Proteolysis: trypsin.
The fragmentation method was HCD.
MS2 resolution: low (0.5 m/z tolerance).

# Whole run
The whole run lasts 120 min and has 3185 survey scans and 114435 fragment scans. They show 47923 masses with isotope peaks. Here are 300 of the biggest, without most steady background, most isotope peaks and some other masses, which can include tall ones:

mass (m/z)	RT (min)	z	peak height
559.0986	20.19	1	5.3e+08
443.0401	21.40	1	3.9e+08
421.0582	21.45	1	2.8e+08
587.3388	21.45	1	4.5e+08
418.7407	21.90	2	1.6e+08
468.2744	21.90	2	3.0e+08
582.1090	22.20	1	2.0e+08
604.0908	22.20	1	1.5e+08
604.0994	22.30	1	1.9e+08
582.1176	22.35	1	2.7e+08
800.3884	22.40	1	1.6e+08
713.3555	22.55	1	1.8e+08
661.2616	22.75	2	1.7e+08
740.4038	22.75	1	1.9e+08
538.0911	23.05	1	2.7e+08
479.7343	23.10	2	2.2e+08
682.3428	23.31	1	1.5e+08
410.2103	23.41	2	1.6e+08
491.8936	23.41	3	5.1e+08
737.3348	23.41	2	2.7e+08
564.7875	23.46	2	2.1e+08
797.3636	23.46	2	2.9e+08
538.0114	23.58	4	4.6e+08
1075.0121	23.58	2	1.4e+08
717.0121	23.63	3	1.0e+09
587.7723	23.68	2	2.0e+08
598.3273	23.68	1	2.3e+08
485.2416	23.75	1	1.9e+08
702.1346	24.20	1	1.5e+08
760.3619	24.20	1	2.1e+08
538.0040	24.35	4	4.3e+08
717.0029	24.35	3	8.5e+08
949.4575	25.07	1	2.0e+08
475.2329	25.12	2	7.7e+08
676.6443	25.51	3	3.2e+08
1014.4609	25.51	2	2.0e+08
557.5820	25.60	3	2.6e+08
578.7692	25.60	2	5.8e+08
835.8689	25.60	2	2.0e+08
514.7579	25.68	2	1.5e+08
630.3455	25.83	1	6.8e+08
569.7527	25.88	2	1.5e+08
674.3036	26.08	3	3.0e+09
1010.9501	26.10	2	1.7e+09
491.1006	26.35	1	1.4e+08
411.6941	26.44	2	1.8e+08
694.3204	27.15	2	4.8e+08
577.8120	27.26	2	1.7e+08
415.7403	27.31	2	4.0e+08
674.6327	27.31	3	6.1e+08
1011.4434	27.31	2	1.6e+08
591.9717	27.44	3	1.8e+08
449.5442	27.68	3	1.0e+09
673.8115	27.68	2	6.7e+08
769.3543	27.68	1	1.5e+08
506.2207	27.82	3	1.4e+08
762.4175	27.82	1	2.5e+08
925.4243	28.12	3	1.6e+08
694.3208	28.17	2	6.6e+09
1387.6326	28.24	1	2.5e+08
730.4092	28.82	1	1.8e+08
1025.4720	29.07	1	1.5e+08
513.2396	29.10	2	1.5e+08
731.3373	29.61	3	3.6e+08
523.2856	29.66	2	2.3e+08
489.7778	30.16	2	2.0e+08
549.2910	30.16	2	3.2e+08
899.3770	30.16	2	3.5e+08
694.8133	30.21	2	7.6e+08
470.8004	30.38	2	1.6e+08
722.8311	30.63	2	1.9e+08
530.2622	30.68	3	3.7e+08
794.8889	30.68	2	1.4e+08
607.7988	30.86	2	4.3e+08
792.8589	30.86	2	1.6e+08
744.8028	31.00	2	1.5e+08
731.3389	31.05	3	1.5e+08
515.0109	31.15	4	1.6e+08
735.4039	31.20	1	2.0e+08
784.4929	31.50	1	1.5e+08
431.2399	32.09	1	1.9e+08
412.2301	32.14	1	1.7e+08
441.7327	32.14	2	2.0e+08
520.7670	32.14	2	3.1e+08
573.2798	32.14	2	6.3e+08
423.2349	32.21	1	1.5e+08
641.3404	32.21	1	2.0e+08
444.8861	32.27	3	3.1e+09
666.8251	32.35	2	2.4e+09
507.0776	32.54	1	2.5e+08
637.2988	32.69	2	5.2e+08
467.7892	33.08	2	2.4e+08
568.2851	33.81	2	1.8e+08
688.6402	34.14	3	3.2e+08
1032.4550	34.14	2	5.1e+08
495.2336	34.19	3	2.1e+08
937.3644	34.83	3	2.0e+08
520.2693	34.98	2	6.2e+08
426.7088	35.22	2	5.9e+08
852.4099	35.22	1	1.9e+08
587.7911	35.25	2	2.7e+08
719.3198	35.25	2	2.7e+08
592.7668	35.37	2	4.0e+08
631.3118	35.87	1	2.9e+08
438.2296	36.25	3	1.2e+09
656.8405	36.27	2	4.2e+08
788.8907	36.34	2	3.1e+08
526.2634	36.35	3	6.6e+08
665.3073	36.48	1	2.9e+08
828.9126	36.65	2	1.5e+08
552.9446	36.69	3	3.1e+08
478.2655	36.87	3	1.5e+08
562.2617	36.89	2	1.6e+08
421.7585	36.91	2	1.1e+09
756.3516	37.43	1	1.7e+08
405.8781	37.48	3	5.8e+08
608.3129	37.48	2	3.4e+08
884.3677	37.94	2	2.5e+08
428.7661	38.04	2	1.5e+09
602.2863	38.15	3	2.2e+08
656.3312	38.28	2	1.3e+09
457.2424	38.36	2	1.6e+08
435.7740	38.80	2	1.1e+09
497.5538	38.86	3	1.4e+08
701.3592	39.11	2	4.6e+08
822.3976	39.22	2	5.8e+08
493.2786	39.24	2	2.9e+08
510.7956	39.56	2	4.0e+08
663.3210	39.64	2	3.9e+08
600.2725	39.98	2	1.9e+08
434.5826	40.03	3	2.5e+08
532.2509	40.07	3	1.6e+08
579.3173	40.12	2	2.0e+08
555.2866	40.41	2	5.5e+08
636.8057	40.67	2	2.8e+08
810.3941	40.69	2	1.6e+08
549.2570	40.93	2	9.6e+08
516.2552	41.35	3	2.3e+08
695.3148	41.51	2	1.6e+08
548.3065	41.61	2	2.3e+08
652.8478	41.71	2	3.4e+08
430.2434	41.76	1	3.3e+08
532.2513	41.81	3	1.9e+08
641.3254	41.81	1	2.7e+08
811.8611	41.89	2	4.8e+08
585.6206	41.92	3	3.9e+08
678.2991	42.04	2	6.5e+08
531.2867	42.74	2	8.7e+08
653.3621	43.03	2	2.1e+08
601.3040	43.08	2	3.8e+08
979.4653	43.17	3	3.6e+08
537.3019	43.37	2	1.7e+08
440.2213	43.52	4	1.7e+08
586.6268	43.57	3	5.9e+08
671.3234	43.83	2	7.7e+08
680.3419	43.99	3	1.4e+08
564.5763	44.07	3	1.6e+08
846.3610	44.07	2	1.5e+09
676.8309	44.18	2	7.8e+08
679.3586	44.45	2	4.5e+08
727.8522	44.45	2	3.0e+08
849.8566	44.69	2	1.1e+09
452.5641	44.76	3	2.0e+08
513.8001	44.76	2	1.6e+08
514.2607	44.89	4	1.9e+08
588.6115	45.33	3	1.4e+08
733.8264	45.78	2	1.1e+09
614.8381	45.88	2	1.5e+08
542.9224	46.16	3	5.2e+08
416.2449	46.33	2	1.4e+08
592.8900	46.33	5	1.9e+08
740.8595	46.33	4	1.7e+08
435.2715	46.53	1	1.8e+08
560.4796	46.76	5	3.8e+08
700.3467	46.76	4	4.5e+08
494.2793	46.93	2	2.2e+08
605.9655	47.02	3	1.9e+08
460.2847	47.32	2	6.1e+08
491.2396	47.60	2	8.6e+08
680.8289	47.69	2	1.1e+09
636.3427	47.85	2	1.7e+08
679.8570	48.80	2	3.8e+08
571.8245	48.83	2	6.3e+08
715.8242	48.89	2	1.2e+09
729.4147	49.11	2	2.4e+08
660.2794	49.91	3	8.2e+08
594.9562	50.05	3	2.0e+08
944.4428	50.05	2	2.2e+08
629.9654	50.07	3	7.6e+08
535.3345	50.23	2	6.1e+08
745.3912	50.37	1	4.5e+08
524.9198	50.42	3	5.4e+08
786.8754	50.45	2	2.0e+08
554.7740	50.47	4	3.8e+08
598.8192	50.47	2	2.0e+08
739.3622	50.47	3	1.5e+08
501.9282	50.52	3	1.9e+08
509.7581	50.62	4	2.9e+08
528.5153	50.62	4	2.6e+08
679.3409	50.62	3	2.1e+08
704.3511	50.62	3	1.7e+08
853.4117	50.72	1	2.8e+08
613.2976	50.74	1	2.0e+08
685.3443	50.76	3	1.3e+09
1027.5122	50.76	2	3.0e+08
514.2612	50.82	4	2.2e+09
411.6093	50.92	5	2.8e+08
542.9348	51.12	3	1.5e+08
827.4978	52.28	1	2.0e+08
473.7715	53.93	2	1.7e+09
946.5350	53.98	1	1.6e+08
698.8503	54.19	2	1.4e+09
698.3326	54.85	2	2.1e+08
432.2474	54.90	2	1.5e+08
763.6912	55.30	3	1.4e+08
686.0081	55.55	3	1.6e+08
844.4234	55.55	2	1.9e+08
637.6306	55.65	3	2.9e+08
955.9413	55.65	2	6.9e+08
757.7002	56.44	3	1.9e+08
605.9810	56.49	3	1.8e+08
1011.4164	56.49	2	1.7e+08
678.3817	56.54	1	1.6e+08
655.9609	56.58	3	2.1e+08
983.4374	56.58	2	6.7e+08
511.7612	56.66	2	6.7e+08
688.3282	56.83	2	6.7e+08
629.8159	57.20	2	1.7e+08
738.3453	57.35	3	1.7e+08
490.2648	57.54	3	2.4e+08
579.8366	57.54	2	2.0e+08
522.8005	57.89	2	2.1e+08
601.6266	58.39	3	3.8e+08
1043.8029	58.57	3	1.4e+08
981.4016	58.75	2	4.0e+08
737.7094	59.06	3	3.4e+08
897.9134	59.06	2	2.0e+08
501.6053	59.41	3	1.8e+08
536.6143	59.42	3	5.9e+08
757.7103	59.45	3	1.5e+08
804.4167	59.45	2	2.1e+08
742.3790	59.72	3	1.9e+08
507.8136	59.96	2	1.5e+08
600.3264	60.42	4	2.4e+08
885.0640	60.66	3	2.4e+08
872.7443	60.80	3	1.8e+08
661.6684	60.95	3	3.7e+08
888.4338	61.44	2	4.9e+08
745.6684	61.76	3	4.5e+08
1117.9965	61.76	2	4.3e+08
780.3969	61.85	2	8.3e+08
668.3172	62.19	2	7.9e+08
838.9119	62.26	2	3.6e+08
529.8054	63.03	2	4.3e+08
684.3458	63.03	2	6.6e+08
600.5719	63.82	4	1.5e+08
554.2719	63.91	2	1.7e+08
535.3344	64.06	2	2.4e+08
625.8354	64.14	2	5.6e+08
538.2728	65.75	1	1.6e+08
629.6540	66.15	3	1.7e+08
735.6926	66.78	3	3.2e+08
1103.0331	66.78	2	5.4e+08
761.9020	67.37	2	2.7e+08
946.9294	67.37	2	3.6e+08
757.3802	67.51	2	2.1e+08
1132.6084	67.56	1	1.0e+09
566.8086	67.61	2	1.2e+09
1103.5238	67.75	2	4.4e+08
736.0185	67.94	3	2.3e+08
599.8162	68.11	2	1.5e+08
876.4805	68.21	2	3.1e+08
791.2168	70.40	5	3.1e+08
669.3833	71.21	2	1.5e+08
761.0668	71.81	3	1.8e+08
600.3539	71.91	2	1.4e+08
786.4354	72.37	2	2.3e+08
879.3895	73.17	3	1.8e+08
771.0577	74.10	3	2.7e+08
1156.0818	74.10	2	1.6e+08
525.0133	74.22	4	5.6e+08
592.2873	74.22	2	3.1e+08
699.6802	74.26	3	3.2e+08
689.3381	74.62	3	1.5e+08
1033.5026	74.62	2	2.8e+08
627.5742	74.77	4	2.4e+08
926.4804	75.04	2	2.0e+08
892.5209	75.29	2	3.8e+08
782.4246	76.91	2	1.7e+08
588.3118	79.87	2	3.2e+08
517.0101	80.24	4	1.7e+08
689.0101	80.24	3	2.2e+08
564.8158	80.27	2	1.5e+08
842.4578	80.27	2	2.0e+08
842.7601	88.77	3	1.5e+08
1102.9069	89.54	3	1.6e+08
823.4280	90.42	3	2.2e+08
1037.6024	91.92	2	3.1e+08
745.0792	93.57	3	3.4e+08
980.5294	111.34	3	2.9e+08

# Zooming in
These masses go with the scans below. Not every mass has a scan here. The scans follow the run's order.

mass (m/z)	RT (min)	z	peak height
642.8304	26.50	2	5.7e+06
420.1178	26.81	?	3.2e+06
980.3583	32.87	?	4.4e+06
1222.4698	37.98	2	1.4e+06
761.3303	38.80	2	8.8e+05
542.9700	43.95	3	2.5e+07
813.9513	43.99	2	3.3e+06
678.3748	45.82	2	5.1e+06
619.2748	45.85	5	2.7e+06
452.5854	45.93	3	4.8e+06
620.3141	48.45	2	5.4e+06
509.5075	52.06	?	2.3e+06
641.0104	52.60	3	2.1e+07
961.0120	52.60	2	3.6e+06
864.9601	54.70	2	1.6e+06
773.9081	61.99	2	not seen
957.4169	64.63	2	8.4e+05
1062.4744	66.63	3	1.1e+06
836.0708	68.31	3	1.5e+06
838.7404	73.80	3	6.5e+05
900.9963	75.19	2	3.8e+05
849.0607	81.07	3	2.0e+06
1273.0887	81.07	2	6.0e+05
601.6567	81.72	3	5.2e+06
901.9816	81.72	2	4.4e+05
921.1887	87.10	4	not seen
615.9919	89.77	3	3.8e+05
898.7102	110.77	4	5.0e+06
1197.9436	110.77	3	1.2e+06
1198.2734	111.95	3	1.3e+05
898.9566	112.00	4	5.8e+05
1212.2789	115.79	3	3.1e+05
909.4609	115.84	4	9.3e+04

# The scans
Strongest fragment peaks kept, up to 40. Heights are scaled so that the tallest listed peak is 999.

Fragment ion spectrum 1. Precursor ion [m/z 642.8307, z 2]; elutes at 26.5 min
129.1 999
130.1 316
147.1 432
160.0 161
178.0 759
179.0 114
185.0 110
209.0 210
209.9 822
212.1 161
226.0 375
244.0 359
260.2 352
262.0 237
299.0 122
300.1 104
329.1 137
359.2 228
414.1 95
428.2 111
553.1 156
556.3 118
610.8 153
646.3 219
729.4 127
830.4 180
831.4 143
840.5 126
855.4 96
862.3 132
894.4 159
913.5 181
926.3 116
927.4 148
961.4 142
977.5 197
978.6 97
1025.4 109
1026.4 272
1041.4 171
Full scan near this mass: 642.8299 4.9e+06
Peaks accounted for:
147.1,y1 +K
260.2,y2 +L
359.2,y3 +V
646.3,y6 +STV
894.4,y8 +TM[Oxidation]
1041.4,y9 +M[Oxidation]
244.0,b2 +DK
926.3,b8
1025.4,b9 +V
129.1,y1-H2O
226.0,b2-H2O
Peptide matches: {"DKM[Oxidation]TM[Oxidation]STVVLK": "confident"}

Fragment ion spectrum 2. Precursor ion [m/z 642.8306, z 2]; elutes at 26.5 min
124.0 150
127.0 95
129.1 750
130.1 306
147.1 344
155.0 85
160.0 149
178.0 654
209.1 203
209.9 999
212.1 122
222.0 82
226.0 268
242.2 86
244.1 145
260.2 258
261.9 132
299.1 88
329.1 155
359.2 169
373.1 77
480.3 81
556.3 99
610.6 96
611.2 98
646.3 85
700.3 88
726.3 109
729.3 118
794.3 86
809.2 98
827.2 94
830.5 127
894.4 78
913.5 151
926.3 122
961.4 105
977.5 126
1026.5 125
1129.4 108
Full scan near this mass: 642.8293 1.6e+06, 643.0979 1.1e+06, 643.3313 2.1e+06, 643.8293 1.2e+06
Same precursor as scan 1 and at about the same time. Shared peaks include scan 1's b2, b8, y1, y2, y3, y6 and y8.
Peaks accounted for:
147.1,y1 +K
260.2,y2 +L
359.2,y3 +V
646.3,y6 +STV
894.4,y8 +TM[Oxidation]
244.1,b2 +DK
726.3,b6
827.2,b7 +T
926.3,b8 +V
129.1,y1-H2O
242.2,y2-H2O
226.0,b2-H2O
373.1,b3-H2O
809.2,b7-H2O
611.2,a5
Peptide matches: {"DKM[Oxidation]TM[Oxidation]STVVLK": "confident"}

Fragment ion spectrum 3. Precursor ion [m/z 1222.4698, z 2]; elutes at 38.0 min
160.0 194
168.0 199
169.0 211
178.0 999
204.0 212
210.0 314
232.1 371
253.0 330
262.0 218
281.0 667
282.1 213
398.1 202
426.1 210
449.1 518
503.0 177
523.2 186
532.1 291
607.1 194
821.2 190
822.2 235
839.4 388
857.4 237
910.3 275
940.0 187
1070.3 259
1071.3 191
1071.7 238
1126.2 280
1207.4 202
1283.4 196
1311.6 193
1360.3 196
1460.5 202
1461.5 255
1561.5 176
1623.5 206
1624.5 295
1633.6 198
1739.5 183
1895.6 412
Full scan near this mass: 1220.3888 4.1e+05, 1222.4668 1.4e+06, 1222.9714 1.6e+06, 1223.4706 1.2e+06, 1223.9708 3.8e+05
Peaks accounted for:
232.1,y2 +GR
839.4,y8
910.3,y9 +A
1070.3,y10 +C[Carbamidomethyl]
1460.5,y13 +TC[Carbamidomethyl]E
1623.5,y14 +Y
281.0,b2 +C[Pyro-carbamidomethyl]H
449.1,b4 +PA
607.1,b6 +TG
821.2,b8 +VD
822.2,y8-NH3
253.0,a2
532.1,y5 or b5-H2O
1071.3,y10 M+1
Peptide matches: {"C[Pyro-carbamidomethyl]HPATGVDYTC[Carbamidomethyl]EC[Carbamidomethyl]ASGYQGDGR": "possible"}

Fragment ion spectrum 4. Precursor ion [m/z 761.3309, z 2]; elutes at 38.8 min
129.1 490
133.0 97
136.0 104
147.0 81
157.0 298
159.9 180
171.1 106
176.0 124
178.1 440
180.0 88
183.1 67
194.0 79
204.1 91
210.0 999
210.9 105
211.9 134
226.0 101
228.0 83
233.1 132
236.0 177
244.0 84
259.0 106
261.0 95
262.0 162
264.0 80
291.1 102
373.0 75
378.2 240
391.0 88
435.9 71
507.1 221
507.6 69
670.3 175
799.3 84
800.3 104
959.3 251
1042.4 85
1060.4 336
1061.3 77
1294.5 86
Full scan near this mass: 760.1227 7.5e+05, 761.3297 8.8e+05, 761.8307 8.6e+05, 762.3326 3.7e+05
Peaks accounted for:
147.0,y1 +K
204.1,y2 +G
291.1,y3 +S
378.2,y4 +S
507.1,y5 +E
670.3,y6 +Y
799.3,y7 +E
959.3,y8 +C[Carbamidomethyl]
1060.4,y9 +T
1294.5,y11 +SF
157.0,b2 +GV
228.0,b3 +A
1042.4,y9-H2O
210.0,b3-H2O
129.1,a2
136.0,Imm-Y
1061.3,y9 M+1
Peptide matches: {"GVASFTC[Carbamidomethyl]EYESSGK": "confident"}

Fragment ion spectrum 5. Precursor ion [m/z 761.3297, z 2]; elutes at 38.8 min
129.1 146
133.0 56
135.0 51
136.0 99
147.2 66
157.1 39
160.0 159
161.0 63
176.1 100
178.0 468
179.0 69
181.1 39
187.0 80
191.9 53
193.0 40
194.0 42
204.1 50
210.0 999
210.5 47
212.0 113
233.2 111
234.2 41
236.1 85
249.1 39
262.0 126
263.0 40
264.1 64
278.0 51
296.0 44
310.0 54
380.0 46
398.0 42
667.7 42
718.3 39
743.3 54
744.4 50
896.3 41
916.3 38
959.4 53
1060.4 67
Same precursor as scan 4 and at about the same time. The peaks in common include that scan's b2, y1, y2, y8 and y9.
Peaks accounted for:
147.2,y1 +K
204.1,y2 +G
959.4,y8
1060.4,y9 +T
157.1,b2 +GV
187.0,y2-NH3
210.0,b3-H2O
129.1,a2 or y1-H2O
136.0,Imm-Y
Peptide matches: {"GVASFTC[Carbamidomethyl]EYESSGK": "probable"}

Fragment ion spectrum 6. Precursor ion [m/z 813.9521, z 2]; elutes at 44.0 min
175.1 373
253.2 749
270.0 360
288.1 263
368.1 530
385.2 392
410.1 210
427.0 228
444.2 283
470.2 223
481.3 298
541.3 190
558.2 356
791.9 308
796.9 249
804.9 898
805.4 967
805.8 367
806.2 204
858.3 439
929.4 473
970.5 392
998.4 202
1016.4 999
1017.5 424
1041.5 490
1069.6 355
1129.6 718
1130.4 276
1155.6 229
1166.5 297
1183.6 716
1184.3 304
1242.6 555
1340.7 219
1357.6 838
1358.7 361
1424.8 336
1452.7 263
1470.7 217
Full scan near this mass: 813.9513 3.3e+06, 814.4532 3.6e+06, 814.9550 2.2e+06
Peaks accounted for:
175.1,y1 +R
444.2,y4 +PAT
558.2,y5 +N
858.3,y8 +NSV
929.4,y9 +A
1016.4,y10 +S
1129.6,y11 +L
1242.6,y12 +L
1357.6,y13 +D
270.0,b2 +IR
385.2,b3 +D
970.5,b9
1069.6,b10 +V
1183.6,b11 +N
1452.7,b14 +PAT
541.3,y5-NH3
998.4,y10-H2O
253.2,b2-NH3
368.1,b3-NH3
481.3,b4-NH3
1166.5,b11-NH3
470.2,a4
1155.6,a11
805.4,p-H2O++
1017.5,y10 M+1
1130.4,y11 M+1
1358.7,y13 M+1
Peptide matches: {"IRDLLSANSVNPATR": "confident"}

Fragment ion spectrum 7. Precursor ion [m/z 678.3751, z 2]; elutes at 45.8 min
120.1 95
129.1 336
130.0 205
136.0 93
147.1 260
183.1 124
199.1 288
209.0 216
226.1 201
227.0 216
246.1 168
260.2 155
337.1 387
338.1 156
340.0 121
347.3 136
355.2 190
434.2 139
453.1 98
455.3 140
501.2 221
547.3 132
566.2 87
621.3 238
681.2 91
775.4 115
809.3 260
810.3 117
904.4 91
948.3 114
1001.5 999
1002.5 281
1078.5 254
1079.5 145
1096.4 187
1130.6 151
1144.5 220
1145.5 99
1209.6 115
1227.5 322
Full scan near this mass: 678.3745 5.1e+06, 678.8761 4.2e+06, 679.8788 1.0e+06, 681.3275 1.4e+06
Peaks accounted for:
147.1,y1 +K
260.2,y2 +I
547.3,y5 +LSS
775.4,y7 +LD
1001.5,y9 +PE
501.2,y9++
1130.6,y10 +E
1227.5,y11 +P
226.1,b2 +KP
355.2,b3 +E
809.3,b7
1096.4,b10 +LSS
1209.6,b11 +I
129.1,y1-H2O
209.0,b2-NH3
337.1,b3-H2O
1078.5,b10-H2O
434.2,y4 or b4-H2O
904.4,y8 or b8-H2O
810.3,b7 M+1
1002.5,y9 M+1
Peptide matches: {"KPEPELDLSSIK": "confident"}

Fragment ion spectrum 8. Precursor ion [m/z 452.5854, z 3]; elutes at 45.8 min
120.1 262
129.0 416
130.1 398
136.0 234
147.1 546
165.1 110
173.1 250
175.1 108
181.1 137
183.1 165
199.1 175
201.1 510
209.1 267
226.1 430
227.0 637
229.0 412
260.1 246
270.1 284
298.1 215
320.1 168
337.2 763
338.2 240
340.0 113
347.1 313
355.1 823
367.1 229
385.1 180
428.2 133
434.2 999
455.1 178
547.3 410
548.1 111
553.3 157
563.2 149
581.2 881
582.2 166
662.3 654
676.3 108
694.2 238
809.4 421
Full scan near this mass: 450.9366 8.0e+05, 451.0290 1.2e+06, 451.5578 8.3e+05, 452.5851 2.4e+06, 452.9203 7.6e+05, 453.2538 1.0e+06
The same neutral mass as scan 7, at another charge and at about the same time. Recurring here: scan 7's b2, b3, b7, y1, y2 and y5.
Peaks accounted for:
147.1,y1 +K
260.1,y2 +I
347.1,y3 +S
434.2,y4 +S
547.3,y5 +L
662.3,y6 +D
226.1,b2 +KP
355.1,b3 +E
227.0,b4++ +P
581.2,b5 +E
694.2,b6 +L
809.4,b7 +D
129.0,y1-H2O
209.1,b2-NH3
337.2,b3-H2O
563.2,b5-H2O
676.3,b6-H2O
553.3,a5
548.1,y5 M+1
582.2,b5 M+1
Peptide matches: {"KPEPELDLSSIK": "confident"}

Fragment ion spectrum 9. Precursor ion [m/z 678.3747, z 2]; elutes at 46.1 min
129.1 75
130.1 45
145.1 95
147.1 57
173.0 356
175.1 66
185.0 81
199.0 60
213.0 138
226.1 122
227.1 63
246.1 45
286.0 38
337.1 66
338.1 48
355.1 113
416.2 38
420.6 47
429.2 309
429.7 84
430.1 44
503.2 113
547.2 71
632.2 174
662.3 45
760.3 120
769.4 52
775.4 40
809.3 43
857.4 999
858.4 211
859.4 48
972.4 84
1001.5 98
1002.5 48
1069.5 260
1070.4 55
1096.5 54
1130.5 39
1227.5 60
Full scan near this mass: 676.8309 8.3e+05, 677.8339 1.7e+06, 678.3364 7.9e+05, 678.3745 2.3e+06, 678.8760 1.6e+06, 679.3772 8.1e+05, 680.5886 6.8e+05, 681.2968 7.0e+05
Same neutral mass as scan 8, in a different charge state and at about the same time. The peaks in common include scan 8's b2, b3, b7, y1, y5 and y6.
Peaks accounted for:
147.1,y1 +K
547.2,y5
662.3,y6 +D
775.4,y7 +L
1001.5,y9 +PE
1130.5,y10 +E
1227.5,y11 +P
226.1,b2 +KP
355.1,b3 +E
809.3,b7
1096.5,b10 +LSS
129.1,y1-H2O
416.2,y4-H2O
337.1,b3-H2O
1002.5,y9 M+1
Peptide matches: {"KPEPELDLSSIK": "confident"}

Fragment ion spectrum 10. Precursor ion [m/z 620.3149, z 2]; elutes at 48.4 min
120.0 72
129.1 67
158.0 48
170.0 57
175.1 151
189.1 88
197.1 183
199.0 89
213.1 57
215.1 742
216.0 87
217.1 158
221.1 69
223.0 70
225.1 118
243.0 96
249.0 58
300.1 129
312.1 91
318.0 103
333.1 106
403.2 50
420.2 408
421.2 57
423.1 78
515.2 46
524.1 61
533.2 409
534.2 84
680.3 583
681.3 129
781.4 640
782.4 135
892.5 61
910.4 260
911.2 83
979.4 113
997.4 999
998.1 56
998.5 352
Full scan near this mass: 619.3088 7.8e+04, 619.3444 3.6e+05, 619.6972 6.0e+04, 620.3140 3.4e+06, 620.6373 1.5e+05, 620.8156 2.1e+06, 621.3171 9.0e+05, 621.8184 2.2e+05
Peaks accounted for:
175.1,y1 +R
333.1,y3 +SA
420.2,y4 +S
533.2,y5 +L
680.3,y6 +F
781.4,y7 +T
910.4,y8 +E
997.4,y9 +S
243.0,b2 +EL
158.0,y1-NH3
403.2,y4-NH3
515.2,y5-H2O
892.5,y8-H2O
979.4,y9-H2O
225.1,b2-H2O
312.1,b3-H2O
215.1,a2
120.0,Imm-F
421.2,y4 M+1
534.2,y5 M+1
681.3,y6 M+1
782.4,y7 M+1
911.2,y8 M+1
Peptide matches: {"ELSETFLSSAR": "confident"}

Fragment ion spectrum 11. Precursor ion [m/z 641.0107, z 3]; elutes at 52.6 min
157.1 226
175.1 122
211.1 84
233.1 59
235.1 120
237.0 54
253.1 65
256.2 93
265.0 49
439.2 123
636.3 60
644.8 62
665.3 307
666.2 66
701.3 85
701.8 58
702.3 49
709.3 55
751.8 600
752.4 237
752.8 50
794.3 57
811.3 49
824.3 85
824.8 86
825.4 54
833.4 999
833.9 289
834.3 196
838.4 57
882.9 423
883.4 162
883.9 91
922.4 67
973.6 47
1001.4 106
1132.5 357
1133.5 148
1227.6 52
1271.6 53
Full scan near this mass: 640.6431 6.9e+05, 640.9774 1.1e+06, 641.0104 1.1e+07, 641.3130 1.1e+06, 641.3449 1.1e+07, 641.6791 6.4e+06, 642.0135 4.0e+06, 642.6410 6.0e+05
Peaks accounted for:
175.1,y1 +R
439.2,y3 +TY
665.3,y5 +PE
794.3,y6 +E
922.4,y7 +Q
1132.5,y9 +PL
644.8,y10++ +R
701.3,y11++ +I
751.8,y12++ +T
833.4,y13++ +Y
882.9,y14++ +V
157.1,b2 +GV
256.2,b3 +V
1271.6,y10-NH3
824.3,y13-H2O++
666.2,y5 M+1
1133.5,y9 M+1
Peptide matches: {"GVVYTIRPLQEPETYR": "confident"}

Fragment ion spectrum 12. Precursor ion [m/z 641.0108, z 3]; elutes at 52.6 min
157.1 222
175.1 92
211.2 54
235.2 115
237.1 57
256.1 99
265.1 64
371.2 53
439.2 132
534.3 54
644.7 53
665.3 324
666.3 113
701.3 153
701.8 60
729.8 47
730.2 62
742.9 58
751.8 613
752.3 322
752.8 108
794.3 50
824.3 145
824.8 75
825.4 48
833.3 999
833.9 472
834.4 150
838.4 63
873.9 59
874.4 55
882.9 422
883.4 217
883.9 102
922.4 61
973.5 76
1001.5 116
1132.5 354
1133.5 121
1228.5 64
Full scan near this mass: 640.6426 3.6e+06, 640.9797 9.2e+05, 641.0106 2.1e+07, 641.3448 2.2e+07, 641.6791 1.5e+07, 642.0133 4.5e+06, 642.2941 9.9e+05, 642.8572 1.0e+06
Same precursor as scan 11 and at about the same time. The peaks in common include scan 11's y6, y7, y9, y10++, y11++, y12++, y13++ and y14++.
Peaks accounted for:
175.1,y1 +R
439.2,y3 +TY
665.3,y5 +PE
794.3,y6 +E
922.4,y7 +Q
1132.5,y9 +PL
644.7,y10++ +R
701.3,y11++ +I
751.8,y12++ +T
833.3,y13++ +Y
882.9,y14++ +V
157.1,b2 +GV
256.1,b3 +V
742.9,y12-H2O++
824.3,y13-H2O++
666.3,y5 M+1
1133.5,y9 M+1
Peptide matches: {"GVVYTIRPLQEPETYR": "confident"}

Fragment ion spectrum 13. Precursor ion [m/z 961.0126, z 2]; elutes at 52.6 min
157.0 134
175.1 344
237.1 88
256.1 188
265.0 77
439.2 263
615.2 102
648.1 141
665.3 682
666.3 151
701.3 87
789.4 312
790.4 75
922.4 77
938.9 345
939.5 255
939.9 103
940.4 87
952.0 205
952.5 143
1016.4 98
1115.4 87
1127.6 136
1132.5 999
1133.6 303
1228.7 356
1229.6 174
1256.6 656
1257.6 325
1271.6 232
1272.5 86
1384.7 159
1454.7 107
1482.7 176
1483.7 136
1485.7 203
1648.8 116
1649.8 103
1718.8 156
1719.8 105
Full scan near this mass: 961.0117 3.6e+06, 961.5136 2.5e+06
The same neutral mass as scan 12, in a different charge state and at about the same time. Recurring here: scan 12's b2, b3, y1, y3, y5, y7, y9 and y11++.
Peaks accounted for:
175.1,y1 +R
439.2,y3 +TY
665.3,y5 +PE
922.4,y7 +QE
1132.5,y9 +PL
701.3,y11++ +IR
157.0,b2 +GV
256.1,b3 +V
789.4,b7
1127.6,b10 +PLQ
1256.6,b11 +E
1482.7,b13 +PE
1115.4,y9-NH3
1271.6,y10-NH3
1384.7,y11-NH3
1485.7,y12-NH3
1648.8,y13-NH3
615.2,b6-H2O
1228.7,a11
952.0,p-H2O++
666.3,y5 M+1
790.4,b7 M+1
1133.6,y9 M+1
1257.6,b11 M+1
1272.5,y10-NH3 M+1
1483.7,b13 M+1
1649.8,y13-NH3 M+1
Peptide matches: {"GVVYTIRPLQEPETYR": "confident"}

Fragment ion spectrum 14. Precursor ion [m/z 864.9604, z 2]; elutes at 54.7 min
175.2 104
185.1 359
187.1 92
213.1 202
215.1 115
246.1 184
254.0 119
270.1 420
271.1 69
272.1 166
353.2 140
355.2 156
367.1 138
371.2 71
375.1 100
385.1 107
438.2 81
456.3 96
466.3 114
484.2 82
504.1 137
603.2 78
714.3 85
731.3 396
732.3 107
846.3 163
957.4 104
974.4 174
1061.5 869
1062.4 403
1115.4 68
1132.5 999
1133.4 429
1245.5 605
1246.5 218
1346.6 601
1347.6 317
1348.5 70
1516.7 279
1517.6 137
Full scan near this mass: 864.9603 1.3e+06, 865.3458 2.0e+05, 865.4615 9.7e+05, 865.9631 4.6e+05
Peaks accounted for:
175.2,y1 +R
246.1,y2 +A
375.1,y3 +E
504.1,y4 +E
603.2,y5 +V
731.3,y6 +Q
846.3,y7 +D
974.4,y8 +Q
1061.5,y9 +S
1132.5,y10 +A
1245.5,y11 +L
1346.6,y12 +T
1516.7,y14 +GL
213.1,b2 +LV
270.1,b3 +G
484.2,b5 +LT
714.3,y6-NH3
957.4,y8-NH3
1115.4,y10-NH3
466.3,b5-H2O
185.1,a2
355.2,a4
456.3,a5
732.3,y6 M+1
1062.4,y9 M+1
1133.4,y10 M+1
1246.5,y11 M+1
1347.6,y12 M+1
1517.6,y14 M+1
Peptide matches: {"LVGLTLASQDQVEEAR": "confident"}

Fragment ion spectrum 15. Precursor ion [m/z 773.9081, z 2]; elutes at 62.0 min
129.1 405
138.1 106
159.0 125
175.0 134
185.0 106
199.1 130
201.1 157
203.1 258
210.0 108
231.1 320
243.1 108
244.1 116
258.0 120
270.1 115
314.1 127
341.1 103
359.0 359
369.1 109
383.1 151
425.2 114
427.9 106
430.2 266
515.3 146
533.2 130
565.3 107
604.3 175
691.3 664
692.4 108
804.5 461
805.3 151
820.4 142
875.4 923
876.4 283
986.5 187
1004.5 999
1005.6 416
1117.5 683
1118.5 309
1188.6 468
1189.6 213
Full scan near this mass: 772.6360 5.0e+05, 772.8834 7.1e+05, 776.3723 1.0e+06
Peaks accounted for:
175.0,y1 +R
533.2,y5
604.3,y6 +A
691.3,y7 +S
804.5,y8 +L
875.4,y9 +A
1004.5,y10 +E
1117.5,y11 +L
1188.6,y12 +A
231.1,b2 +TE
359.0,b3 +Q
430.2,b4 +A
258.0,y2-H2O
986.5,y10-H2O
341.1,b3-H2O
203.1,a2
515.3,a5 or y5-H2O
692.4,y7 M+1
805.3,y8 M+1
876.4,y9 M+1
1005.6,y10 M+1
1118.5,y11 M+1
1189.6,y12 M+1
Peptide matches: {"TEQALEALSASLGTR": "confident"}

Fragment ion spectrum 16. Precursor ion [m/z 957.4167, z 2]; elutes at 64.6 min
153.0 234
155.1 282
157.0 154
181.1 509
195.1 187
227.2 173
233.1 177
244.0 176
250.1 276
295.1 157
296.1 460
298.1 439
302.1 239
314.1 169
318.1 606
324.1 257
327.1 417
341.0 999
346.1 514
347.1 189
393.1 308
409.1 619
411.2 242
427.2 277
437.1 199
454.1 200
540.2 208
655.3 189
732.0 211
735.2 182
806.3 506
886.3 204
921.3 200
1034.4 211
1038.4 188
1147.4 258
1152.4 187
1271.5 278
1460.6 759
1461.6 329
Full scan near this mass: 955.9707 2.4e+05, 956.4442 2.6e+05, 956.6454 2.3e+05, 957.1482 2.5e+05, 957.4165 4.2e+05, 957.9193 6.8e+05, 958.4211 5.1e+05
Peaks accounted for:
327.1,y3 +HGN
735.2,y6 +C[Carbamidomethyl]TF
806.3,y7 +A
921.3,y8 +D
1034.4,y9 +L
1147.4,y10 +L
1460.6,y13 +PSE
181.1,b1 +[Carbamyl]-H
341.0,b2 +C[Carbamidomethyl]
454.1,b3 +L
437.1,b3-NH3
153.0,a1
1461.6,y13 M+1
Peptide matches: {"[Carbamyl]-HC[Carbamidomethyl]LPSELLDAC[Carbamidomethyl]TFHGN": "probable"}

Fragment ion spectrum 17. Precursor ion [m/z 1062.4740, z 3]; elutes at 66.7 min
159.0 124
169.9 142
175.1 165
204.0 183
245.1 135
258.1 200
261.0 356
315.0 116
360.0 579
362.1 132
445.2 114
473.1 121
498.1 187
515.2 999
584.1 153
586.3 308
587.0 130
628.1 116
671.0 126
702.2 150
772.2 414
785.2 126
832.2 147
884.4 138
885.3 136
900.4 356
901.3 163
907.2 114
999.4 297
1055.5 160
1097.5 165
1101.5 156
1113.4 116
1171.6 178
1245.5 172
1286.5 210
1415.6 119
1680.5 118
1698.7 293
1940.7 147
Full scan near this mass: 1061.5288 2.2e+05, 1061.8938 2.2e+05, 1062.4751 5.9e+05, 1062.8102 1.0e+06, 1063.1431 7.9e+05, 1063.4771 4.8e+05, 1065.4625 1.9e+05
Peaks accounted for:
175.1,y1 +R
515.2,y4 +PQD
258.1,y4++
586.3,y5 +A
772.2,y6 +W
900.4,y7 +Q
999.4,y8 +V
1171.6,y10 +AT
1286.5,y11 +D
1415.6,y12 +E
1698.7,y15 +PEG
1940.7,y19
204.0,b1 +[Carbamyl]-C[Carbamidomethyl]
261.0,b2 +G
360.0,b3 +V
473.1,b4 +L
832.2,b7 +DDE
1245.5,b11
498.1,y4-NH3
445.2,a4
159.0,Imm-W
901.3,y7 M+1
Peptide matches: {"[Carbamyl]-C[Carbamidomethyl]GVLDDETQLAGGAGPEGEDATVQWAPQDR": "probable"}

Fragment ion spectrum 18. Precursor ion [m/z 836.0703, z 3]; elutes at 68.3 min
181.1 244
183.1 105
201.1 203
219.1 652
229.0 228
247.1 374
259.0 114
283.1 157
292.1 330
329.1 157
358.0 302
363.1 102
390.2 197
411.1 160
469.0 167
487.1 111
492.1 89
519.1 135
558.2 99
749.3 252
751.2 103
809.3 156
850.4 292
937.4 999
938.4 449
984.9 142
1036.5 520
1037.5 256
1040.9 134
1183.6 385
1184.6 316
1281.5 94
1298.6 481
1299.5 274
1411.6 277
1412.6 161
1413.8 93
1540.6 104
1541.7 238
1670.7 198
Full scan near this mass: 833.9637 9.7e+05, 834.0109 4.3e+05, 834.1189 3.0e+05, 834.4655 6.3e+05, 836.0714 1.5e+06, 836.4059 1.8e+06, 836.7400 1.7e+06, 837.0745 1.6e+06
Peaks accounted for:
390.2,y3 +SRK
749.3,y6 +TEE
850.4,y7 +T
937.4,y8 +S
1036.5,y9 +V
1183.6,y10 +F
1298.6,y11 +D
1411.6,y12 +L
1540.6,y13 +E
984.9,y17++
247.1,b2 +VF
229.0,b2-H2O
219.1,a2
809.3,a7
1541.7,a13
519.1,y4 or y9++
938.4,y8 M+1
1037.5,y9 M+1
1184.6,y10 M+1
1299.5,y11 M+1
1412.6,y12 M+1
Peptide matches: {"VFYQAEVEELDFVSTTEESRK": "confident"}

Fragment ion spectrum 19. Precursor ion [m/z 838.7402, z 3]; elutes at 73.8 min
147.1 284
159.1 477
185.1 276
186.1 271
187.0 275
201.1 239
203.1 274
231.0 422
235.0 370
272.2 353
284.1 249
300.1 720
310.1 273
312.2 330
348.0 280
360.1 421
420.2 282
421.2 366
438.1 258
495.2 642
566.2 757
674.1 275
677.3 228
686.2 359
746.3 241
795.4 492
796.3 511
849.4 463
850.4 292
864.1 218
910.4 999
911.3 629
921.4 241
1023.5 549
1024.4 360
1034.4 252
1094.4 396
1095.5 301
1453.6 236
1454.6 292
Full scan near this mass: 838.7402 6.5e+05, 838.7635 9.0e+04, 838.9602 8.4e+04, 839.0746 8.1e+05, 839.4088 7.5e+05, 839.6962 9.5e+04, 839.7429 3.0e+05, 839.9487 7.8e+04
Peaks accounted for:
147.1,y1 +K
310.1,y2 +Y
438.1,y3 +Q
495.2,y4 +G
566.2,y5 +A
284.1,y5++
348.0,y6++ +Q
795.4,y7 +T
910.4,y8 +D
1023.5,y9 +L
1094.4,y10 +A
1453.6,y13 +TEE
300.1,b2 +IW
686.2,b6
849.4,b7 +Y
746.3,b13++
420.2,y3-H2O
421.2,y3-NH3
1034.4,y19-H2O++
272.2,a2
159.1,Imm-W
850.4,b7 M+1
911.3,y8 M+1
1024.4,y9 M+1
1095.5,y10 M+1
Peptide matches: {"IWEGEAYLVTEEALDTQAGQYK": "confident"}

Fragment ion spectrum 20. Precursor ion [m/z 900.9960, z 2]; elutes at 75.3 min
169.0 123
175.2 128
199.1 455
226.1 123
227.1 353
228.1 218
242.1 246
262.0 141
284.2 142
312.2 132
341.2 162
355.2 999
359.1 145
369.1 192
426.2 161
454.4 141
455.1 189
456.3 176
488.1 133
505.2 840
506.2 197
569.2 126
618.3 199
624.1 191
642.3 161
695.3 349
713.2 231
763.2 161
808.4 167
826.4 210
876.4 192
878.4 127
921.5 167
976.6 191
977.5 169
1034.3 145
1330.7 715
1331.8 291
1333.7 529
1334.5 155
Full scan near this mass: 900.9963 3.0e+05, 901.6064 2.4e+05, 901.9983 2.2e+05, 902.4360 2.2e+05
Peaks accounted for:
175.2,y1 +R
262.0,y2 +S
921.5,y9
1333.7,y13
227.1,b2 +LI
355.2,b3 +Q
199.1,a2
1334.5,y13 M+1
Peptide matches: {"LIQLPSDLPGALYSASR": "probable"}

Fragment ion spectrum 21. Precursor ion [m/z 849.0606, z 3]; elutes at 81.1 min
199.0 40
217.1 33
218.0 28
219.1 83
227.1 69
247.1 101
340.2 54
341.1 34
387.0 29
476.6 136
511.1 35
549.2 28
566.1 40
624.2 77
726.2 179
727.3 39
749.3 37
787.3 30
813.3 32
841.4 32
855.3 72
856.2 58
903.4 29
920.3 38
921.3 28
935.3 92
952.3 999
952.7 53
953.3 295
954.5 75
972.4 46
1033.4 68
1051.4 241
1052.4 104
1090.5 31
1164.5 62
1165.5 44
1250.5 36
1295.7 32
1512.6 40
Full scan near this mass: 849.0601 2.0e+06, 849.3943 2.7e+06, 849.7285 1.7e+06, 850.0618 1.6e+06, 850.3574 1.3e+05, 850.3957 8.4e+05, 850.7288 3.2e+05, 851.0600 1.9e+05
Peaks accounted for:
566.1,y4
726.2,y5 +C[Carbamidomethyl]
855.3,y6 +E
952.3,y7 +P
476.6,y7++
1051.4,y8 +V
1164.5,y9 +I
1295.7,y10 +M
1512.6,y12 +GC[Carbamidomethyl]
813.3,y13++ +I
247.1,b2 +VF
749.3,b6
920.3,b8 +GN
1033.4,b9 +I
1090.5,b10 +G
1250.5,b11 +C[Carbamidomethyl]
549.2,y4-NH3
935.3,y7-NH3
903.4,b8-NH3
219.1,a2
727.3,y5 M+1
921.3,b8 M+1
1052.4,y8 M+1
1165.5,y9 M+1
Peptide matches: {"VFYPELGNIGC[Carbamidomethyl]MIVPEC[Carbamidomethyl]NNYR": "confident"}

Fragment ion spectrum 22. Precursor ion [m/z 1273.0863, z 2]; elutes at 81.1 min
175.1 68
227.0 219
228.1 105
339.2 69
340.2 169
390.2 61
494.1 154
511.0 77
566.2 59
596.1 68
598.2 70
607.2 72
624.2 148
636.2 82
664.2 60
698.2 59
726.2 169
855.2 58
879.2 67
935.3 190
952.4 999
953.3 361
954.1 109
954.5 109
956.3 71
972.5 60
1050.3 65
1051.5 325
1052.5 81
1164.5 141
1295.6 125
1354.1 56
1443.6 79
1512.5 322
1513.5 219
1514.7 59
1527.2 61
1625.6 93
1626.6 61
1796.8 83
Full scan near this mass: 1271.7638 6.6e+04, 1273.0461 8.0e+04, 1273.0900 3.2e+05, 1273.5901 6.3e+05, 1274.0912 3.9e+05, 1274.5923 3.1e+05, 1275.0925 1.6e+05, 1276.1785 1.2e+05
The same neutral mass as scan 21, at another charge and at about the same time. Shared peaks include that scan's y4, y5, y6, y7, y8, y9, y10 and y12.
Peaks accounted for:
175.1,y1 +R
566.2,y4 +NNY
726.2,y5 +C[Carbamidomethyl]
855.2,y6 +E
952.4,y7 +P
1051.5,y8 +V
1164.5,y9 +I
1295.6,y10 +M
1512.5,y12 +GC[Carbamidomethyl]
1625.6,y13 +I
1796.8,y15 +GN
636.2,b5
935.3,y7-NH3
953.3,y7 M+1
1052.5,y8 M+1
1513.5,y12 M+1
1626.6,y13 M+1
Peptide matches: {"VFYPELGNIGC[Carbamidomethyl]MIVPEC[Carbamidomethyl]NNYR": "confident"}

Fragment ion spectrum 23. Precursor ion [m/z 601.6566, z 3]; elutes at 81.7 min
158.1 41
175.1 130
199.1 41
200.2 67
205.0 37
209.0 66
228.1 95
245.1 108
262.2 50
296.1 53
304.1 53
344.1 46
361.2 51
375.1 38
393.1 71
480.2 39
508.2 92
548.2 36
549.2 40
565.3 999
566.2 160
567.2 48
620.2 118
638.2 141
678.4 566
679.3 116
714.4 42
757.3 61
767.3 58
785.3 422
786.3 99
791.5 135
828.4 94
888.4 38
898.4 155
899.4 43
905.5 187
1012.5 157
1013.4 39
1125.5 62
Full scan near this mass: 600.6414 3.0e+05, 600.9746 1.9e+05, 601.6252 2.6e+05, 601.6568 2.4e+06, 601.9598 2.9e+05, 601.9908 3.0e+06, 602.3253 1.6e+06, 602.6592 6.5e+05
Peaks accounted for:
175.1,y1 +R
262.2,y2 +S
361.2,y3 +V
508.2,y4 +F
565.3,y5 +G
678.4,y6 +I
791.5,y7 +L
905.5,y8 +N
480.2,b5
638.2,b7 +SA
785.3,b8 +F
898.4,b9 +L
1012.5,b10 +N
1125.5,b11 +L
158.1,y1-NH3
245.1,y2-NH3
344.1,y3-NH3
548.2,y5-NH3
888.4,y8-NH3
304.1,b3-H2O
375.1,b4-H2O
549.2,b6-H2O
767.3,b8-H2O
620.2,b7-H2O or b12++
566.2,y5 M+1
679.3,y6 M+1
786.3,b8 M+1
899.4,b9 M+1
1013.4,b10 M+1
Peptide matches: {"SPHASSAFLNLIGFVSR": "confident"}

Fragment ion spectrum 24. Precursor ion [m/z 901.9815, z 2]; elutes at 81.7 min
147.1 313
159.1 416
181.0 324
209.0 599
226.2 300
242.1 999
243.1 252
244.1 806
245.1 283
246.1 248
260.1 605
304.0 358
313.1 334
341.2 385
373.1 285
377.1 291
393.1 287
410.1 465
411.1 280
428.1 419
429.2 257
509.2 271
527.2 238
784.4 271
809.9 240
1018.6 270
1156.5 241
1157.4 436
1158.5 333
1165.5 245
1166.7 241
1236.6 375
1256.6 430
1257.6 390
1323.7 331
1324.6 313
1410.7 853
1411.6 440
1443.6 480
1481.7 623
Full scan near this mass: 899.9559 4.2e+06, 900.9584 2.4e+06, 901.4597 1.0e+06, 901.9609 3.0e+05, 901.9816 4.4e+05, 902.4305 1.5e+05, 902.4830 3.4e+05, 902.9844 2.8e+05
Peaks accounted for:
1018.6,y9
1165.5,y10 +F
1236.6,y11 +A
1323.7,y12 +S
1410.7,y13 +S
1481.7,y14 +A
809.9,y15++ +H
393.1,b4
304.0,b3-H2O
1324.6,y12 M+1
1411.6,y13 M+1
Peptide matches: {"SPHASSAFLNLIGFVSR": "probable"}

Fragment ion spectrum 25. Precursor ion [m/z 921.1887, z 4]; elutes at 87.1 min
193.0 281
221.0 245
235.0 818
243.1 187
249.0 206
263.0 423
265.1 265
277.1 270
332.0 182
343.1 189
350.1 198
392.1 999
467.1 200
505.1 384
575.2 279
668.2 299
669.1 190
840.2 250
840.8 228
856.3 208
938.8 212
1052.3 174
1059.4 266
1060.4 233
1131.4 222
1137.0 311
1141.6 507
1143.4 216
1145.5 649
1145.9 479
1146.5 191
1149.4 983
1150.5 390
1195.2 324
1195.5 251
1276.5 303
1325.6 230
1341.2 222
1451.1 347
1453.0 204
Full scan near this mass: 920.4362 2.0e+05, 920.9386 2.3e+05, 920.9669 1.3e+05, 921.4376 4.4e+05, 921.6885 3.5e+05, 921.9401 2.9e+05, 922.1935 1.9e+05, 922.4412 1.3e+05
Peaks accounted for:
840.2,y7
1052.3,y9 +PD
1149.4,y10 +P
575.2,y10++
938.8,y16++
1059.4,y18++ +LQ
1145.5,y20++ +TA
1195.2,y21++ +V
1276.5,y22++ +Y
1341.2,y23++ +E
1451.1,y25++ +GY
263.0,b2 +DF
392.1,b3 +E
505.1,b4 +L
668.2,b5 +Y
1131.4,y10-H2O
235.0,a2
1150.5,y10 M+1
Peptide matches: {"DFELYLGYEYVTALQNLRESKPPDTSTDEC[Carbamidomethyl]K": "confident"}

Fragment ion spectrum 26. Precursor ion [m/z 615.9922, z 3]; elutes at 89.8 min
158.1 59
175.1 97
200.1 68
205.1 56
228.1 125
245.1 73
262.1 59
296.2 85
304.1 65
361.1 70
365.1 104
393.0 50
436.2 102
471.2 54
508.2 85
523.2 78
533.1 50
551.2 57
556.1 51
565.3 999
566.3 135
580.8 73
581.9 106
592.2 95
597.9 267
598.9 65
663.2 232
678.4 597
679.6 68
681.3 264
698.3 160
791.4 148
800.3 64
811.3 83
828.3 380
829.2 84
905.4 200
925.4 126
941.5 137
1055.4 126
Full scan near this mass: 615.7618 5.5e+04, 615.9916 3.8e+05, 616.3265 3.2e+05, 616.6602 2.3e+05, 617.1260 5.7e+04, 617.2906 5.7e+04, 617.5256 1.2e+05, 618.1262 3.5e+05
Compared with scan 23, the neutral mass is about 43.01 Da heavier. Recurring here: scan 23's y1, y2, y3, y4, y5, y6, y7 and y8. Moved by the same mass: that scan's b5 to 523.2, b7 to 681.3, b8 to 828.3, b9 to 941.5, b10 to 1055.4.
Peaks accounted for:
175.1,y1 +R
262.1,y2 +S
361.1,y3 +V
508.2,y4 +F
565.3,y5 +G
678.4,y6 +I
791.4,y7 +L
905.4,y8 +N
228.1,b2 +[Carbamyl]-SP
365.1,b3 +H
436.2,b4 +A
523.2,b5 +S
681.3,b7 +SA
828.3,b8 +F
941.5,b9 +L
471.2,b9++
1055.4,b10 +N
158.1,y1-NH3
245.1,y2-NH3
592.2,b6-H2O
663.2,b7-H2O
200.1,a2
566.3,y5 M+1
679.6,y6 M+1
829.2,b8 M+1
Peptide matches: {"[Carbamyl]-SPHASSAFLNLIGFVSR": "likely"}

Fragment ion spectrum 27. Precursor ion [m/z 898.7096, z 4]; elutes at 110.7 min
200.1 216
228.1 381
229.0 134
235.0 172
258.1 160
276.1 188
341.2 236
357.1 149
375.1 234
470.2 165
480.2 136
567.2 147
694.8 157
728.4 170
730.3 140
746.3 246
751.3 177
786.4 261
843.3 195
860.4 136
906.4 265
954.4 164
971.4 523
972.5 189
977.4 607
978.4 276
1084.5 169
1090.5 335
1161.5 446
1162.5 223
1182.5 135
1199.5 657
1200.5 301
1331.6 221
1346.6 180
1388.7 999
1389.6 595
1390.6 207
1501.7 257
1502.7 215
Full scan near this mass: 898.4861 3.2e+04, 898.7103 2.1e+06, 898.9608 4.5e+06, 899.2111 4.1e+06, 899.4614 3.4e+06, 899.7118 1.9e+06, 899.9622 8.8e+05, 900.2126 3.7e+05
Peaks accounted for:
480.2,y4
746.3,y6 +HE
906.4,y7 +C[Carbamidomethyl]
977.4,y8 +A
1090.5,y9 +I
1161.5,y10 +A
1331.6,y12 +GL
1388.7,y13 +G
694.8,y13++
1501.7,y14 +I
751.3,y14++
357.1,b3 +KLD
470.2,b4 +L
786.4,b7 +NSD
843.3,b8 +G
971.4,b9 +Q
1084.5,b10 +L
1199.5,b11 +D
1346.6,b12 +F
228.1,y2-H2O
375.1,y3-H2O
728.4,y6-H2O
567.2,b5-NH3
954.4,b9-NH3
1182.5,b11-NH3
972.5,b9 M+1
978.4,y8 M+1
1162.5,y10 M+1
1200.5,b11 M+1
1389.6,y13 M+1
1502.7,y14 M+1
Peptide matches: {"KLDLNSDGQLDFQEFLNLIGGLAIAC[Carbamidomethyl]HESFVK": "confident"}

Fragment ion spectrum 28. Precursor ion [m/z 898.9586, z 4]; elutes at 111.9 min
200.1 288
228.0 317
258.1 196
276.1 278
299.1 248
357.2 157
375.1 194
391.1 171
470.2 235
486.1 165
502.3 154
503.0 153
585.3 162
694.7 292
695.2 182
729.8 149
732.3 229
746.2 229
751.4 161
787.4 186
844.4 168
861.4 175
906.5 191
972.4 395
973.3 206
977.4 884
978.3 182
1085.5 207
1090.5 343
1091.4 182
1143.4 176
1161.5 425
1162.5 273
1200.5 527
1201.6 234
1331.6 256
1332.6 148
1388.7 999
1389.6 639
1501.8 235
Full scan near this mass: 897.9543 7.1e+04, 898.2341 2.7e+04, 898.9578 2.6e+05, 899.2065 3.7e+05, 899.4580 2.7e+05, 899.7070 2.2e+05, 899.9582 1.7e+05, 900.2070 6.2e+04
Compared with scan 27, this peptide measures about 1.00 Da heavier. Shared peaks include that scan's y7, y8, y9, y10, y12, y13, y14 and y14++.
Peaks accounted for:
746.2,y6
906.5,y7 +C[Carbamidomethyl]
977.4,y8 +A
1090.5,y9 +I
1161.5,y10 +A
1331.6,y12 +GL
1388.7,y13 +G
1501.8,y14 +I
751.4,y14++
357.2,b3 +KLD
470.2,b4 +L
585.3,b5 +N[Deamidated]
787.4,b7 +SD
844.4,b8 +G
972.4,b9 +Q
1085.5,b10 +L
1200.5,b11 +D
228.0,y2-H2O
1143.4,y10-H2O
973.3,b9 M+1
978.3,y8 M+1
1091.4,y9 M+1
1162.5,y10 M+1
1201.6,b11 M+1
1332.6,y12 M+1
1389.6,y13 M+1
Peptide matches: {"KLDLN[Deamidated]SDGQLDFQEFLNLIGGLAIAC[Carbamidomethyl]HESFVK": "probable"}

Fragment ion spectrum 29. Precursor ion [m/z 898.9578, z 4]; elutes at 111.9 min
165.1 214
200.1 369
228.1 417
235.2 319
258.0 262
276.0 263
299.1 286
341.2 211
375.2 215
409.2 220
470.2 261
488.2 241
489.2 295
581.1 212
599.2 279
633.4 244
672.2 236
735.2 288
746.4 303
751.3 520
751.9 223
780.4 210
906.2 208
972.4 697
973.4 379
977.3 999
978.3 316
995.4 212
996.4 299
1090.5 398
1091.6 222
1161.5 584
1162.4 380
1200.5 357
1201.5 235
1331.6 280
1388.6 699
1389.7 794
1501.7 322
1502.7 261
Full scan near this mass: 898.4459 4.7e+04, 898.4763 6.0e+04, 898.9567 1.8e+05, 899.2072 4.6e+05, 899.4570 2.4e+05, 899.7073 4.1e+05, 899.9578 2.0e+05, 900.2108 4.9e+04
The same precursor as scan 28 and at about the same time. Recurring here: that scan's y7, y8, y9, y10, y12, y13, y14 and y14++.
Peaks accounted for:
746.4,y6
906.2,y7 +C[Carbamidomethyl]
977.3,y8 +A
489.2,y8++
1090.5,y9 +I
1161.5,y10 +A
581.1,y10++
1331.6,y12 +GL
1388.6,y13 +G
1501.7,y14 +I
751.3,y14++
470.2,b4
672.2,b6 +N[Deamidated]S
972.4,b9 +DGQ
1200.5,b11 +LD
228.1,y2-H2O
375.2,y3-H2O
995.4,y18++ or b27+++
973.4,b9 M+1
978.3,y8 M+1
1091.6,y9 M+1
1162.4,y10 M+1
1201.5,b11 M+1
1502.7,y14 M+1
Peptide matches: {"KLDLN[Deamidated]SDGQLDFQEFLNLIGGLAIAC[Carbamidomethyl]HESFVK": "possible", "KLDLNSDGQ[Deamidated]LDFQEFLNLIGGLAIAC[Carbamidomethyl]HESFVK": "unlikely"}

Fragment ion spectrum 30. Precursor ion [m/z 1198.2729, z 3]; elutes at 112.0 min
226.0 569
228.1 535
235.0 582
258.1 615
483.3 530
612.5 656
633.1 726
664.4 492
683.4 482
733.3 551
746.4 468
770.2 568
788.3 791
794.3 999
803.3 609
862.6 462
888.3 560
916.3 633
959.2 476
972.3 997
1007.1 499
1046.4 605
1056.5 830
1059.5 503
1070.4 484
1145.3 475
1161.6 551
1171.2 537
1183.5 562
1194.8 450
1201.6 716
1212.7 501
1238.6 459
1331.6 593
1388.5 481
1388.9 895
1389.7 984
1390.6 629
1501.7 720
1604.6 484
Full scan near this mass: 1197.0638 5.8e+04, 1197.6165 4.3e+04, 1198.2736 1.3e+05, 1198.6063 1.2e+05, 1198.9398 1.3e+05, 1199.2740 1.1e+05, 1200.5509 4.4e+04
Peaks accounted for:
746.4,y6
1161.6,y10
1331.6,y12 +GL
1388.5,y13 +G
1501.7,y14 +I
1059.5,y19++
972.3,b9
1604.6,b14
1046.4,b18++
228.1,y2-H2O
1183.5,b11-NH3
Peptide matches: {"KLDLN[Deamidated]SDGQLDFQEFLNLIGGLAIAC[Carbamidomethyl]HESFVK": "possible", "KLDLNSDGQ[Deamidated]LDFQEFLNLIGGLAIAC[Carbamidomethyl]HESFVK": "unlikely", "KLDLNSDGQLDFQ[Deamidated]EFLNLIGGLAIAC[Carbamidomethyl]HESFVK": "unlikely"}

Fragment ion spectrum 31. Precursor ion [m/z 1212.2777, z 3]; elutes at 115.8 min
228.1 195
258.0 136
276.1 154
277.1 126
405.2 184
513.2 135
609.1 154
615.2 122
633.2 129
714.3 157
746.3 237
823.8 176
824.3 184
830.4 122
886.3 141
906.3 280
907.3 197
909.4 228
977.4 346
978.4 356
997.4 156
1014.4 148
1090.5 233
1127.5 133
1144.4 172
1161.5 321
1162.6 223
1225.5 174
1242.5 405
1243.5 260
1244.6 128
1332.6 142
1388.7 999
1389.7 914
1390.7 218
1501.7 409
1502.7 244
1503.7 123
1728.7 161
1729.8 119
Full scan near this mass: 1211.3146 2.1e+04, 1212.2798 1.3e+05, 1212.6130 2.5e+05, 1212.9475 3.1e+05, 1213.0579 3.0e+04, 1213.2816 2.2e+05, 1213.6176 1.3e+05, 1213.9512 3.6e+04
Relative to scan 27, this peptide measures about 43.00 Da heavier. Shared peaks include that scan's y6, y7, y8, y9, y10, y13 and y14. Moved by the same mass: scan 27's b4 to 513.2, b8 to 886.3, b9 to 1014.4, b10 to 1127.5, b11 to 1242.5.
Peaks accounted for:
746.3,y6
906.3,y7 +C[Carbamidomethyl]
977.4,y8 +A
1090.5,y9 +I
1161.5,y10 +A
1388.7,y13 +GGL
1501.7,y14 +I
1728.7,y16 +NL
513.2,b4
714.3,b6 +NS
886.3,b8 +DG
1014.4,b9 +Q
1127.5,b10 +L
1242.5,b11 +D
824.3,b14++ +FQE
228.1,y2-H2O
997.4,b9-NH3
1225.5,b11-NH3
907.3,y7 M+1
1162.6,y10 M+1
1243.5,b11 M+1
1502.7,y14 M+1
1729.8,y16 M+1
Peptide matches: {"[Carbamyl]-KLDLNSDGQLDFQEFLNLIGGLAIAC[Carbamidomethyl]HESFVK": "likely"}

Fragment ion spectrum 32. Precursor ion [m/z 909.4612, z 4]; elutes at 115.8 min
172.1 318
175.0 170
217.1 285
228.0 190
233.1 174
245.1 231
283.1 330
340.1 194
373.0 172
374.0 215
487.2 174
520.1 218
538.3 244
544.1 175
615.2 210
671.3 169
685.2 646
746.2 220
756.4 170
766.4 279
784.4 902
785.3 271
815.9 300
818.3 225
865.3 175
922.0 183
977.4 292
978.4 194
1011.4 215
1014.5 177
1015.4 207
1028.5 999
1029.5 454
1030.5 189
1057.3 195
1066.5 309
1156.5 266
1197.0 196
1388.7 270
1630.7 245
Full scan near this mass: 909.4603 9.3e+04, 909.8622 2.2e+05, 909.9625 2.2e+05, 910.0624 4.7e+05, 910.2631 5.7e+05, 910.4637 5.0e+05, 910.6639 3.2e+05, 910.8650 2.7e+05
Peaks accounted for:
746.2,y6
374.0,y6++
977.4,y8 +AC[Carbamidomethyl]
1388.7,y13
865.3,y16++ +NLI
922.0,y17++ +L
1197.0,y21++
172.1,b1 +[Carbamyl]-K
1014.5,b9
1011.4,b17++
228.0,y2-H2O
978.4,y8 M+1
Peptide matches: {"[Carbamyl]-KLDLNSDGQLDFQEFLNLIGGLAIAC[Carbamidomethyl]HESFVK": "unlikely"}

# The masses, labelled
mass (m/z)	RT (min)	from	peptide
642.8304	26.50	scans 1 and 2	DKM[Oxidation]TM[Oxidation]STVVLK
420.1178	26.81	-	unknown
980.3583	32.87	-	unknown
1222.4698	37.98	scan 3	C[Pyro-carbamidomethyl]HPATGVDYTC[Carbamidomethyl]EC[Carbamidomethyl]ASGYQGDGR (only a guess)
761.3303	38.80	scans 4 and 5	GVASFTC[Carbamidomethyl]EYESSGK
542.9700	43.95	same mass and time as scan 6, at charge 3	IRDLLSANSVNPATR
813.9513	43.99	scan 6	IRDLLSANSVNPATR
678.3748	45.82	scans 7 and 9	KPEPELDLSSIK
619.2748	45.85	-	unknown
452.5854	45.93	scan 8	KPEPELDLSSIK
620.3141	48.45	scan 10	ELSETFLSSAR
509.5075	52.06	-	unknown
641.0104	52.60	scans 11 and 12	GVVYTIRPLQEPETYR
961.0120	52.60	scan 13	GVVYTIRPLQEPETYR
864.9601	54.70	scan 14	LVGLTLASQDQVEEAR
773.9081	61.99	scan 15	TEQALEALSASLGTR
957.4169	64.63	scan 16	[Carbamyl]-HC[Carbamidomethyl]LPSELLDAC[Carbamidomethyl]TFHGN
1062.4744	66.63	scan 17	[Carbamyl]-C[Carbamidomethyl]GVLDDETQLAGGAGPEGEDATVQWAPQDR
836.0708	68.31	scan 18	VFYQAEVEELDFVSTTEESRK
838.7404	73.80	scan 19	IWEGEAYLVTEEALDTQAGQYK
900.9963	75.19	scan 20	LIQLPSDLPGALYSASR
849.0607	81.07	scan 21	VFYPELGNIGC[Carbamidomethyl]MIVPEC[Carbamidomethyl]NNYR
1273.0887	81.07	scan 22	VFYPELGNIGC[Carbamidomethyl]MIVPEC[Carbamidomethyl]NNYR
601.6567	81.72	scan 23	SPHASSAFLNLIGFVSR
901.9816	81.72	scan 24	SPHASSAFLNLIGFVSR
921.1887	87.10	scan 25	DFELYLGYEYVTALQNLRESKPPDTSTDEC[Carbamidomethyl]K
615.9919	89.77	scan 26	[Carbamyl]-SPHASSAFLNLIGFVSR (uncertain)
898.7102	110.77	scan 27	KLDLNSDGQLDFQEFLNLIGGLAIAC[Carbamidomethyl]HESFVK
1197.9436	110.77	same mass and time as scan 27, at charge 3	KLDLNSDGQLDFQEFLNLIGGLAIAC[Carbamidomethyl]HESFVK
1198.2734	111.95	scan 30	KLDLN[Deamidated]SDGQLDFQEFLNLIGGLAIAC[Carbamidomethyl]HESFVK (only a guess)
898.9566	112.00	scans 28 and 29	KLDLN[Deamidated]SDGQLDFQEFLNLIGGLAIAC[Carbamidomethyl]HESFVK
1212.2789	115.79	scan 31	[Carbamyl]-KLDLNSDGQLDFQEFLNLIGGLAIAC[Carbamidomethyl]HESFVK (uncertain)
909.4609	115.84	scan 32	[Carbamyl]-KLDLNSDGQLDFQEFLNLIGGLAIAC[Carbamidomethyl]HESFVK (only a guess)